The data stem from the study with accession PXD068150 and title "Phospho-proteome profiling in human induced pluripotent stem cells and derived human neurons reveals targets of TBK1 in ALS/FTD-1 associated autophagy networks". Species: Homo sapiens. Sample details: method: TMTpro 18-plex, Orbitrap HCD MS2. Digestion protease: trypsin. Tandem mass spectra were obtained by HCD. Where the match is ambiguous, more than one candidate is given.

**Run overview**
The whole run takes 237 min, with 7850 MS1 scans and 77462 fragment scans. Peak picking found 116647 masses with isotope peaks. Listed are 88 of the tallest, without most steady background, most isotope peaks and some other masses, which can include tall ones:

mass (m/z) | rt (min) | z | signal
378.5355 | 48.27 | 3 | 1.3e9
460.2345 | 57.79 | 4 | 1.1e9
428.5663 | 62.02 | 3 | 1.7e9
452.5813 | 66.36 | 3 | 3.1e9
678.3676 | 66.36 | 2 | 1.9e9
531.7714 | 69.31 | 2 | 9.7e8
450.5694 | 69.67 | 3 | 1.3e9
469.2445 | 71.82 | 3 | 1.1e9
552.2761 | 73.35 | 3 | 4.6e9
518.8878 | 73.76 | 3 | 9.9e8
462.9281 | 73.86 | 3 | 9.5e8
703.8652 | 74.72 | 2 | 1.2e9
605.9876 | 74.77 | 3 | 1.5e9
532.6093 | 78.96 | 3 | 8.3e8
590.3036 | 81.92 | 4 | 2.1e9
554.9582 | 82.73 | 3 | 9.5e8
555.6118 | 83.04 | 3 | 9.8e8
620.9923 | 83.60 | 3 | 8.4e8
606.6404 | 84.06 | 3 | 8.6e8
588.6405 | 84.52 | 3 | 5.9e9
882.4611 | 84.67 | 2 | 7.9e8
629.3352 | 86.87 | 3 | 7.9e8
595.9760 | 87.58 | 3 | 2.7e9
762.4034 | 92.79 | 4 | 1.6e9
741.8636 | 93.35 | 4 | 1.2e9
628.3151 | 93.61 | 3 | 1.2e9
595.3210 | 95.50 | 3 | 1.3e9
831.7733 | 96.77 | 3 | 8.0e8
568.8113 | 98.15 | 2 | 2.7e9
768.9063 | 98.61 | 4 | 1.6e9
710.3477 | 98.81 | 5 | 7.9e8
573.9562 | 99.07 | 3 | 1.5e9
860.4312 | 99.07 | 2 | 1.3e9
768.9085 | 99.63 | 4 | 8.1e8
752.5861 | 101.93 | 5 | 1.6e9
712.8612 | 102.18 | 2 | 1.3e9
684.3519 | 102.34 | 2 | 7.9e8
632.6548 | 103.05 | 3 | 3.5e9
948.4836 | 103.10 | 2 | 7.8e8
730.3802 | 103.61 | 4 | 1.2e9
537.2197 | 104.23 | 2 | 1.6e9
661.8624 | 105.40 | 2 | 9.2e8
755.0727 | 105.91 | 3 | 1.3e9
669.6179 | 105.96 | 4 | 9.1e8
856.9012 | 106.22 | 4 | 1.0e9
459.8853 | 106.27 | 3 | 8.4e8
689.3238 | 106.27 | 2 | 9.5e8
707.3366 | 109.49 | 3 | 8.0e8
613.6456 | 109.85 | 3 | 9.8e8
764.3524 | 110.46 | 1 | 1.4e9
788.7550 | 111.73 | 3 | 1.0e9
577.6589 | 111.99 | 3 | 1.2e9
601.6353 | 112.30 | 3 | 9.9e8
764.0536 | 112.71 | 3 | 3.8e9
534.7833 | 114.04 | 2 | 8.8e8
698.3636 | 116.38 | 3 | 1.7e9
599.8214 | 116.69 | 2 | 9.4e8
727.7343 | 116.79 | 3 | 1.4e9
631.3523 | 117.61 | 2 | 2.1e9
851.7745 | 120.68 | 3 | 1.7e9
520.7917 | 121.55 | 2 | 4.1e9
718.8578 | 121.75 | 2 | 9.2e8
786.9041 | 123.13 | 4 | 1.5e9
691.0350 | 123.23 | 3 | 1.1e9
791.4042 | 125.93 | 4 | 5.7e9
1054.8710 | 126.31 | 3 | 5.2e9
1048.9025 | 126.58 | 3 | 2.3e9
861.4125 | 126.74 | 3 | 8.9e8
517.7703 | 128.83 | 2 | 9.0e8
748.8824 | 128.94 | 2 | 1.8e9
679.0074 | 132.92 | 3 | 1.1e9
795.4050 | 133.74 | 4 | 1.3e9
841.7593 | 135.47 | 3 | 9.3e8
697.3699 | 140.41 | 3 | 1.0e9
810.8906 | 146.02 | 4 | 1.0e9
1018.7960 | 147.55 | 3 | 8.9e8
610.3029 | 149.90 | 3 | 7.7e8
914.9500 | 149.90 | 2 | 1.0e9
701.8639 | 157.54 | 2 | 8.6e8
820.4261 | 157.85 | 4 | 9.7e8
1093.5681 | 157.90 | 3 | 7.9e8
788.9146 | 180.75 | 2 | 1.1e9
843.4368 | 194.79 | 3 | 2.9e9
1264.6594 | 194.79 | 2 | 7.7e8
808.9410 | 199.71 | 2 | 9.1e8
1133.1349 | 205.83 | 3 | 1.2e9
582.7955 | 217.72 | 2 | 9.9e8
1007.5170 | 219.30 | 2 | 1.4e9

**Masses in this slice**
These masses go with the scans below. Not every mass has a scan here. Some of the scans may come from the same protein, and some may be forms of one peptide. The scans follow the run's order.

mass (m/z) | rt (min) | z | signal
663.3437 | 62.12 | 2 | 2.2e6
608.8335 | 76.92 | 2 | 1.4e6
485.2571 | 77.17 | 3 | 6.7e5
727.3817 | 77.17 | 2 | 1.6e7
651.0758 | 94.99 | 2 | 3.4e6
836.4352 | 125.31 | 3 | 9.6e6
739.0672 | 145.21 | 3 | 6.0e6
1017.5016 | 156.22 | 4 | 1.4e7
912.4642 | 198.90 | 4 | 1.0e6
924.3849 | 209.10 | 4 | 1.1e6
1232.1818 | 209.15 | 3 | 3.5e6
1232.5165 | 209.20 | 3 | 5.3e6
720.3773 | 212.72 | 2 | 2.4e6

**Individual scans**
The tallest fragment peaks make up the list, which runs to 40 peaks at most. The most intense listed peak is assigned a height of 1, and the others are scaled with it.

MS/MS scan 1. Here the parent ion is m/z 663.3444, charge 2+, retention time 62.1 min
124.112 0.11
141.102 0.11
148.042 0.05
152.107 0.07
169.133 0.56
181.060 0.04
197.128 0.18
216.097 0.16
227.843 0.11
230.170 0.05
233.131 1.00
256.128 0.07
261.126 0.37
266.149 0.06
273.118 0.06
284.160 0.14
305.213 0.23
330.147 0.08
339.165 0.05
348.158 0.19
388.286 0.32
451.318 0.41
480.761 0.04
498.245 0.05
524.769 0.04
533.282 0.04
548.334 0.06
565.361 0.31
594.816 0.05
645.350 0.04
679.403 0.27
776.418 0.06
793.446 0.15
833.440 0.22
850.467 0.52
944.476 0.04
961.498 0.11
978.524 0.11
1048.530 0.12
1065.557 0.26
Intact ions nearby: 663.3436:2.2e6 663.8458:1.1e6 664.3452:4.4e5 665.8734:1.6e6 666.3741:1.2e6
Peak assignments: 197.128 = b2-CH4SO; 216.097 = int SQ; 233.131 = a2; 261.126 = b2; 273.118 = int SQG; 284.160 = b3-CH4SO; 305.213 = intact tag; 330.147 = b3-H2O; 348.158 = b3; 451.318 = y1; 524.769 = y7-NH3(2+); 533.282 = y7(2+); 548.334 = y2-NH3; 565.361 = y2; 679.403 = y3; 776.418 = y4-NH3; 793.446 = y4; 833.440 = y5-NH3; 850.467 = y5; 961.498 = y6-NH3; 978.524 = y6; 1048.530 = y7-NH3; 1065.557 = y7
Assignment: M(ox)ISQGNNNK(tmtpro)
ID confidence: firm
Protein: CCR4-NOT transcription complex subunit 10 (CNOT10, Q9H9A5)

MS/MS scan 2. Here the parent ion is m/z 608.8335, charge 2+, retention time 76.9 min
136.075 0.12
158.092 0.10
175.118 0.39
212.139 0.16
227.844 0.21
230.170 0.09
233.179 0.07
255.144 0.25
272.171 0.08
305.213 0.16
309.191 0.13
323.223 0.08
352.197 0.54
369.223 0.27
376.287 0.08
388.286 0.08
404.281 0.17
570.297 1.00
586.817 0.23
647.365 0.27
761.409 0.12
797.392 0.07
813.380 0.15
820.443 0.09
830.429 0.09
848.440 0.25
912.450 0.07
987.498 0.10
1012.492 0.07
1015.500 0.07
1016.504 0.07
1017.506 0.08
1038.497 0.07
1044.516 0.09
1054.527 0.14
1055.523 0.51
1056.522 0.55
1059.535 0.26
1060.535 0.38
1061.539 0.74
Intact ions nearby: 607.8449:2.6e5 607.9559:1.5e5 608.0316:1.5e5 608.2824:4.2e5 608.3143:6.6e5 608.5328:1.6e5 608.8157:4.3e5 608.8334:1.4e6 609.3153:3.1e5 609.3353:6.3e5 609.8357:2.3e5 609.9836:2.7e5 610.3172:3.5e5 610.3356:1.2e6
Peak assignments: 158.092 = y1-NH3; 175.118 = y1; 255.144 = y2-NH3; 272.171 = y2; 305.213 = intact tag; 352.197 = y3-NH3; 369.223 = y3; 376.287 = a1; 404.281 = b1; 570.297 = y6; 647.365 = b3; 761.409 = b5; 813.380 = y8; 820.443 = a6; 830.429 = b6-H2O; 848.440 = b6
Assignment: (tmtpro)-VQDGGSPPR
ID confidence: firm
Protein: Isoform 2 of Protocadherin-1 (PCDH1, Q08174-2) (or a close relative)

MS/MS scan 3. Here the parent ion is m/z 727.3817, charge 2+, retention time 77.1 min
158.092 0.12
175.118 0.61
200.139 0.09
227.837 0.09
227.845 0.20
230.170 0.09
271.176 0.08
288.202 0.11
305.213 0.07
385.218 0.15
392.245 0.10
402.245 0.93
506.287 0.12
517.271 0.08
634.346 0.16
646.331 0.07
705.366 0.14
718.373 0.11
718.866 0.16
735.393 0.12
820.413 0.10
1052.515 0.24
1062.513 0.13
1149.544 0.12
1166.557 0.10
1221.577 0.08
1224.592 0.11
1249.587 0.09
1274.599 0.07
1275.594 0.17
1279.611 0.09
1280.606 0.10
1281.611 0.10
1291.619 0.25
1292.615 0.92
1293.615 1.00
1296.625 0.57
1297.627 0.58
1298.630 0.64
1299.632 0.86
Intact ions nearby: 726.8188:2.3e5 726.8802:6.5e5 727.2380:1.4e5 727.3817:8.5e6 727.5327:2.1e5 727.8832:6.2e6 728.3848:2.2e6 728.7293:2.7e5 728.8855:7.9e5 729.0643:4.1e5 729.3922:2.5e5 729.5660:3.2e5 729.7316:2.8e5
Peak assignments: 158.092 = y1-NH3; 175.118 = y1; 271.176 = y2-NH3; 288.202 = y2; 305.213 = intact tag; 385.218 = y3-NH3; 392.245 = b1; 402.245 = y3; 506.287 = b2; 517.271 = y4; 634.346 = b3; 718.373 = precursor-H2O(2+); 718.866 = precursor-NH3(2+); 735.393 = b4; 820.413 = y7; 1052.515 = b7; 1062.513 = y9; 1166.557 = b8
Assignment: (tmtpro)-SNQTTTDNLR
ID confidence: firm
Protein: CCR4-NOT transcription complex subunit 10 (CNOT10, Q9H9A5)

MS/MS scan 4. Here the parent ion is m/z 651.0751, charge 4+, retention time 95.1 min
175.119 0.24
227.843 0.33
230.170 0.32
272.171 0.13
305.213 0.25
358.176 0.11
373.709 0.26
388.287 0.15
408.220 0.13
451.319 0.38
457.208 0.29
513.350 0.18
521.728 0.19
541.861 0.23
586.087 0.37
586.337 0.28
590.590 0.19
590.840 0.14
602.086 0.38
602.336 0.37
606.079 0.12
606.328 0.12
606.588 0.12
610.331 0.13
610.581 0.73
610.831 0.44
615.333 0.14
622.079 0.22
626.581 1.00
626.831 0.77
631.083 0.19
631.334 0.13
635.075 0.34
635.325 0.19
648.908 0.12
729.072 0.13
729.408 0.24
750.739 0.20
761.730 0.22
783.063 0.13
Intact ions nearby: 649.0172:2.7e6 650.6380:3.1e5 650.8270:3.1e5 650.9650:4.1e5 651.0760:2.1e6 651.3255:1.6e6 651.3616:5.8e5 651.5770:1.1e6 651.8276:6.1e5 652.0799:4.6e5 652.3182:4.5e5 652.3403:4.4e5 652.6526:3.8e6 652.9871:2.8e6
Peak assignments: 305.213 = intact tag; 358.176 = b3(2+); 373.709 = b4-H3PO4(2+); 451.319 = y1; 457.208 = b5-H3PO4(2+); 513.350 = y4(2+); 521.728 = b6-H3PO4(2+); 626.581 = precursor-H3PO4(4+); 626.831 = precursor-H3PO4(4+) isotope; 635.075 = precursor-CH4SO(4+); 635.325 = precursor-CH4SO(4+) isotope
Assignment: (tmtpro)-S(ph)RSES(ph)ETSTM(ox)AAK(tmtpro)K(tmtpro)
ID confidence: tentative
Next best: (tmtpro)-SRS(ph)ES(ph)ETSTM(ox)AAK(tmtpro)K(tmtpro) - speculative
Same sequence; the site is what is uncertain.
Protein: Protein ARK2N (ARK2N, Q96B23)

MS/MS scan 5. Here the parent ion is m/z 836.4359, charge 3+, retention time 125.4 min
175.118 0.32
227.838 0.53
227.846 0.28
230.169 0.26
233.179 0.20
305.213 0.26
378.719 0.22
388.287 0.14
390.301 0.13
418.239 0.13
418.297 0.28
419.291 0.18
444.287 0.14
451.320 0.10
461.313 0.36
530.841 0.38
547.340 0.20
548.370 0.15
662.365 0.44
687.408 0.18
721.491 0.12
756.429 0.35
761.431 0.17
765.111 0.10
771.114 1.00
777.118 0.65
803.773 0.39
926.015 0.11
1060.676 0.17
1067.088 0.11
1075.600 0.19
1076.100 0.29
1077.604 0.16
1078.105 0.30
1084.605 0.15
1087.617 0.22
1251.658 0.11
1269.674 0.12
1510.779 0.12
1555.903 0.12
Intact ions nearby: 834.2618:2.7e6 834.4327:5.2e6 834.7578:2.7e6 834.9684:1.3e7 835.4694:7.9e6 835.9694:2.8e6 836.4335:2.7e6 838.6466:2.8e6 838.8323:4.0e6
Peak assignments: 175.118 = y1; 305.213 = intact tag; 378.719 = b4-H3PO4(2+); 418.239 = y4; 461.313 = b1; 530.841 = y7(2+); 662.365 = y9-NH3(2+); 687.408 = b3; 756.429 = b4-H3PO4; 803.773 = precursor-H3PO4(3+); 1060.676 = y7; 1555.903 = y12-H3PO4
Assignment: (tmtpro)-RPES(ph)PSEIS(ph)PIK(tmtpro)GSVR
ID confidence: fair
Next best: (tmtpro)-RPES(ph)PS(ph)EISPIK(tmtpro)GSVR - speculative
Same sequence; the site is what is uncertain.
Protein: Wings apart-like protein homolog (WAPL, Q7Z5K2)

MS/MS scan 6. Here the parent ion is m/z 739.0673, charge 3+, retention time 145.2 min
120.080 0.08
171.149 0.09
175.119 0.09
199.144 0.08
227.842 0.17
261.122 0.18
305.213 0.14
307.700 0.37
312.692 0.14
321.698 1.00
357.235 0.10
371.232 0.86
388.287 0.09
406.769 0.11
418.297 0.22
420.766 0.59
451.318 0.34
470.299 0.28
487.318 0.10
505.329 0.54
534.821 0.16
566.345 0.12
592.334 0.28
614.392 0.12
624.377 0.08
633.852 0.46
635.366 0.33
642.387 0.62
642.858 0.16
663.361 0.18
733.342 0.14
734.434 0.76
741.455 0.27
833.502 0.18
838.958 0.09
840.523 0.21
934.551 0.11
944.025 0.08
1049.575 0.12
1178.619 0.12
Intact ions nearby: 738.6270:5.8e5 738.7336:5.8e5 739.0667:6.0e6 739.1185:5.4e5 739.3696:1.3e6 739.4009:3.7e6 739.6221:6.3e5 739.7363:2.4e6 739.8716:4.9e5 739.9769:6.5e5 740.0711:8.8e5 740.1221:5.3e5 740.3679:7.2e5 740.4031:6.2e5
Peak assignments: 171.149 = int VV-CO; 199.144 = int VV; 305.213 = intact tag; 312.692 = b3-H2O(2+); 321.698 = b3(2+); 371.232 = b4(2+); 418.297 = b1; 420.766 = b5(2+); 451.318 = y1; 470.299 = b6(2+); 487.318 = b2-H2O; 505.329 = b2; 534.821 = b7(2+); 566.345 = y2; 592.334 = b8(2+); 614.392 = a3; 624.377 = b3-H2O; 633.852 = b9-H2O(2+); 635.366 = y3-H3PO4; 642.387 = b3; 642.858 = b9(2+); 733.342 = y3; 734.434 = y4-H3PO4; 741.455 = b4; 833.502 = y5-H3PO4; 840.523 = b5; 934.551 = y6-H3PO4; 1049.575 = y7-H3PO4; 1178.619 = y8-H3PO4
Assignment: (tmtpro)-ISHVVVEDTVVS(ph)DK(tmtpro)
ID confidence: firm
Protein: Wings apart-like protein homolog (WAPL, Q7Z5K2)

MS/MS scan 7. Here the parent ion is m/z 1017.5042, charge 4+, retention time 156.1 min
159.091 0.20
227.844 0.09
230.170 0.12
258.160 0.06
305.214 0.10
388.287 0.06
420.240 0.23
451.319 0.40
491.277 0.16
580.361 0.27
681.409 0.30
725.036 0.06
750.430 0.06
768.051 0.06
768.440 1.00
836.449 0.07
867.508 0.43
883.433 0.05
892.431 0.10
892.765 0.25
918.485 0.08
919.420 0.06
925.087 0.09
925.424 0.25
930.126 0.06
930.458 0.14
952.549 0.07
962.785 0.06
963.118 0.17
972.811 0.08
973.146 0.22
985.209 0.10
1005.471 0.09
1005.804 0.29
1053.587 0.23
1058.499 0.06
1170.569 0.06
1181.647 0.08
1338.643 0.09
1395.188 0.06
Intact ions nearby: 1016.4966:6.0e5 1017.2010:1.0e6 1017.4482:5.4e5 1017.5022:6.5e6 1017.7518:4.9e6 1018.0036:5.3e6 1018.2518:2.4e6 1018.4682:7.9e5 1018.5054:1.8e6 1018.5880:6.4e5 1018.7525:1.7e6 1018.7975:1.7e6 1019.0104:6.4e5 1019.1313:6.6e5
Peak assignments: 159.091 = imm(W); 305.214 = intact tag; 420.240 = b1; 451.319 = y1; 491.277 = b2; 580.361 = y2; 681.409 = y3; 750.430 = y4-H2O; 768.440 = y4; 836.449 = b10-H3PO4(2+); 867.508 = y5; 918.485 = b6; 925.087 = b19(3+); 925.424 = b19(3+) isotope; 962.785 = b20(3+); 963.118 = b20(3+) isotope; 1005.471 = b21(3+); 1005.804 = b21(3+) isotope; 1053.587 = y6; 1170.569 = b8; 1181.647 = y7
Assignment: (tmtpro)-DAPTTQHDK(tmtpro)S(ph)GEWQETSGEIQWVSTEK(tmtpro)
ID confidence: fair
Next best: (tmtpro)-DAPTTQHDK(tmtpro)SGEWQETS(ph)GEIQWVSTEK(tmtpro) - speculative; (tmtpro)-DAPTTQHDK(tmtpro)SGEWQET(ph)SGEIQWVSTEK(tmtpro) - speculative
Same sequence; the site is what is uncertain.
Protein: Wings apart-like protein homolog (WAPL, Q7Z5K2)

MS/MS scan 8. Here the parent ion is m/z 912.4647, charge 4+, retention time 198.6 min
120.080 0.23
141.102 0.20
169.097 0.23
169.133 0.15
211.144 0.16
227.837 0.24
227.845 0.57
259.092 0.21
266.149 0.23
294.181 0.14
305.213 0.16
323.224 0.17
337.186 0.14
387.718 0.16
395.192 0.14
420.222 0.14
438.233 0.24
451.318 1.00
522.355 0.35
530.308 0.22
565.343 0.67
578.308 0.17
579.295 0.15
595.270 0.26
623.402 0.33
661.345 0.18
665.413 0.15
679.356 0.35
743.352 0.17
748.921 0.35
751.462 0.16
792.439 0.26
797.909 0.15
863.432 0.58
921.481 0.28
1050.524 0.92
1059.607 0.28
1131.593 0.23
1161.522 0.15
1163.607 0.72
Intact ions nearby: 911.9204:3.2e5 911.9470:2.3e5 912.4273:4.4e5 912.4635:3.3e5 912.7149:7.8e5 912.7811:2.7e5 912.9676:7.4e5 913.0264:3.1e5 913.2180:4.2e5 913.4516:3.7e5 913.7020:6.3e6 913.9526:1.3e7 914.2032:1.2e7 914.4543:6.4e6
Peak assignments: 120.080 = imm(F); 141.102 = int PA-CO; 169.097 = int PA; 211.144 = int IP; 259.092 = int EE; 266.149 = int PPA; 305.213 = intact tag; 337.186 = int PPAA; 438.233 = int PPAAT; 451.318 = y1; 522.355 = y2; 530.308 = y8-H3PO4(2+); 578.308 = b3; 579.295 = y8(2+); 623.402 = y3; 661.345 = b4-H2O; 679.356 = b4; 748.921 = y13-H3PO4(2+); 751.462 = y4; 792.439 = b5; 797.909 = y13(2+); 921.481 = b6; 1050.524 = b7; 1059.607 = y8-H3PO4; 1163.607 = b8
Assignment: (tmtpro)-DSATLEEIPLTQTSDFPPAATPAS(ph)AQTAK(tmtpro)
ID confidence: good
Protein: Isoform 2 of Protocadherin-1 (PCDH1, Q08174-2)

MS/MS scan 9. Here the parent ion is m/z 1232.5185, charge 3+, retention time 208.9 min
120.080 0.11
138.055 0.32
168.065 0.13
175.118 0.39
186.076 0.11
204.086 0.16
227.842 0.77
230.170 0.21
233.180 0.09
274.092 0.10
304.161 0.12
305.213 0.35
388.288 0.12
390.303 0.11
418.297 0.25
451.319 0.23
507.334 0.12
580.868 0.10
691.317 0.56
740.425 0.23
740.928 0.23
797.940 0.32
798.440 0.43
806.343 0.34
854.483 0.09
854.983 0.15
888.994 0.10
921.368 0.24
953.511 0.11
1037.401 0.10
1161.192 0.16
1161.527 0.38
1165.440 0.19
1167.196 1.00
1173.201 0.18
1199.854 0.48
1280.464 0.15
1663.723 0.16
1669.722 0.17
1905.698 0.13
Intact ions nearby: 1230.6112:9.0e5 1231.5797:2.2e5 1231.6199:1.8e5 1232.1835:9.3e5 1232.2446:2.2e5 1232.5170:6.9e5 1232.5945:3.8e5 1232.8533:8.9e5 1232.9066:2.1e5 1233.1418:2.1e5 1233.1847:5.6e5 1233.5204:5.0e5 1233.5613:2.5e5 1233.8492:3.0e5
Peak assignments: 120.080 = imm(F); 175.118 = y1; 304.161 = y2; 305.213 = intact tag; 390.303 = a1; 418.297 = b1; 507.334 = b3(2+); 580.868 = b4(2+); 691.317 = y5; 740.425 = b7(2+); 740.928 = b7(2+) isotope; 797.940 = b8(2+); 798.440 = b8(2+) isotope; 806.343 = y6; 854.483 = b9(2+); 854.983 = b9(2+) isotope; 888.994 = b10-H3PO4(2+); 921.368 = y7; 953.511 = b11-H3PO4(2+); 1165.440 = y9; 1280.464 = y10
Assignment: (tmtpro)-IK(tmtpro)YFGFDDLS(ph)ES(ph)EDDEDDDC(cam)QVER with an M+1 precursor
ID confidence: firm
Protein: Wings apart-like protein homolog (WAPL, Q7Z5K2)

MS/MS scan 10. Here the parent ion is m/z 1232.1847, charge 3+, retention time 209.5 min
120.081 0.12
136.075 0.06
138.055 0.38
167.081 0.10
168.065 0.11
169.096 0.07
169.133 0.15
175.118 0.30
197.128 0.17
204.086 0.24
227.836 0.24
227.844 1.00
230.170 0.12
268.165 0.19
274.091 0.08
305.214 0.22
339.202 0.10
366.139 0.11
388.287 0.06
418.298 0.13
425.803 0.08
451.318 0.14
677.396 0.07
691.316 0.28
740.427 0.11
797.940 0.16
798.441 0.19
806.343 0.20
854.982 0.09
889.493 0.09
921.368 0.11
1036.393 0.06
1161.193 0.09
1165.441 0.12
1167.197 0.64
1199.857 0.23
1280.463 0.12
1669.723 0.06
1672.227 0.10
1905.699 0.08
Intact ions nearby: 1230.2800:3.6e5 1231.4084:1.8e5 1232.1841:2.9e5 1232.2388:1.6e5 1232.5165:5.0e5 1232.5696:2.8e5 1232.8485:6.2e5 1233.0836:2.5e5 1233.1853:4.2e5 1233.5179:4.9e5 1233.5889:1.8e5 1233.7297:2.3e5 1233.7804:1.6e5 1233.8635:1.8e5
Peak assignments: 120.081 = imm(F); 136.075 = imm(Y); 175.118 = y1; 305.214 = intact tag; 418.298 = b1; 425.803 = b2(2+); 691.316 = y5; 740.427 = b7(2+); 797.940 = b8(2+); 798.441 = b8(2+) isotope; 806.343 = y6; 921.368 = y7; 1036.393 = y8; 1165.441 = y9; 1280.463 = y10
Assignment: (tmtpro)-IK(tmtpro)YFGFDDLS(ph)ES(ph)EDDEDDDC(cam)QVER
ID confidence: good
Protein: Wings apart-like protein homolog (WAPL, Q7Z5K2)

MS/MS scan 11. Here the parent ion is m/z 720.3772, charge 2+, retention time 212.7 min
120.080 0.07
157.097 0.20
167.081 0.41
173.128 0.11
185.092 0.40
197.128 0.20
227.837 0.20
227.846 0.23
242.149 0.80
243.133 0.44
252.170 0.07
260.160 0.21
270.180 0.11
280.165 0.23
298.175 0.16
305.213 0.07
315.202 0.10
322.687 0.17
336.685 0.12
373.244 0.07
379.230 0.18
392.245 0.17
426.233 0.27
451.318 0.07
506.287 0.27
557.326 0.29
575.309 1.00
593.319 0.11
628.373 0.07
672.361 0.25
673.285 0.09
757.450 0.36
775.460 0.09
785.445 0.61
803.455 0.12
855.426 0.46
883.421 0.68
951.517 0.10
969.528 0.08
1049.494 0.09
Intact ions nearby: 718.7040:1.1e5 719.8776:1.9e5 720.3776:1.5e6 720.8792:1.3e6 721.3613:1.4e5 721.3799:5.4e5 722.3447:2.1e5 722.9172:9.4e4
Peak assignments: 157.097 = int PS-CO; 167.081 = int PS-H2O; 185.092 = int PS; 242.149 = y2-H2O; 243.133 = y2-NH3; 260.160 = y2; 280.165 = int LPS-H2O; 298.175 = int LPS; 305.213 = intact tag; 373.244 = y3; 392.245 = b1; 426.233 = int PSIQ; 506.287 = b2; 557.326 = y5; 575.309 = b3-H3PO4; 672.361 = b4-H3PO4; 673.285 = b3; 785.445 = b5-H3PO4; 855.426 = a5; 883.421 = b5; 969.528 = b7-H3PO4; 1049.494 = b7-H2O
Assignment: (tmtpro)-SNS(ph)PLPSIQL
ID confidence: firm
Protein: Isoform 2 of Protocadherin-1 (PCDH1, Q08174-2) (or a close relative)

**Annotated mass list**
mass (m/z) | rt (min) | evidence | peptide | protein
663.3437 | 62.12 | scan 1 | M(ox)ISQGNNNK(tmtpro) | CNOT10
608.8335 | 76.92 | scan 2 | (tmtpro)-VQDGGSPPR | PCDH1 (or a close relative)
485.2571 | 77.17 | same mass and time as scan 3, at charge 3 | (tmtpro)-SNQTTTDNLR | CNOT10
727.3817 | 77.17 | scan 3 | (tmtpro)-SNQTTTDNLR | CNOT10
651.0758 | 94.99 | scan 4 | (tmtpro)-S(ph)RSES(ph)ETSTM(ox)AAK(tmtpro)K(tmtpro) (site uncertain) | ARK2N
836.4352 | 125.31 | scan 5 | (tmtpro)-RPES(ph)PSEIS(ph)PIK(tmtpro)GSVR (site uncertain) | WAPL
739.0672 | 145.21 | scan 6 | (tmtpro)-ISHVVVEDTVVS(ph)DK(tmtpro) | WAPL
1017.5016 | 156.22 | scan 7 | (tmtpro)-DAPTTQHDK(tmtpro)S(ph)GEWQETSGEIQWVSTEK(tmtpro) (site uncertain) | WAPL
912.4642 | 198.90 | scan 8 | (tmtpro)-DSATLEEIPLTQTSDFPPAATPAS(ph)AQTAK(tmtpro) | PCDH1
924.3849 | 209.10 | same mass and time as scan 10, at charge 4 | (tmtpro)-IK(tmtpro)YFGFDDLS(ph)ES(ph)EDDEDDDC(cam)QVER | WAPL
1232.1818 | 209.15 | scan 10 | (tmtpro)-IK(tmtpro)YFGFDDLS(ph)ES(ph)EDDEDDDC(cam)QVER | WAPL
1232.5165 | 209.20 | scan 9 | (tmtpro)-IK(tmtpro)YFGFDDLS(ph)ES(ph)EDDEDDDC(cam)QVER with an M+1 precursor | WAPL
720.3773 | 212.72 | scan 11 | (tmtpro)-SNS(ph)PLPSIQL | PCDH1 (or a close relative)

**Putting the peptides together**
- Scans 1 and 3: 2 peptides of CCR4-NOT transcription complex subunit 10 (CNOT10, Q9H9A5). These scans cover residues 75-84 and 178-186 of its 744 residues.
- Scans 2, 8 and 11: 3 peptides of Isoform 2 of Protocadherin-1 (PCDH1, Q08174-2). These scans cover residues 252-260, 971-980 and 1204-1232 of its 1237 residues. 2 of the peptides could also come from a close relative.
- Scans 5, 6, 7, 9 and 10: 4 peptides of Wings apart-like protein homolog (WAPL, Q7Z5K2). These scans cover residues 119-132, 218-233, 450-473 and 1060-1086 of its 1190 residues.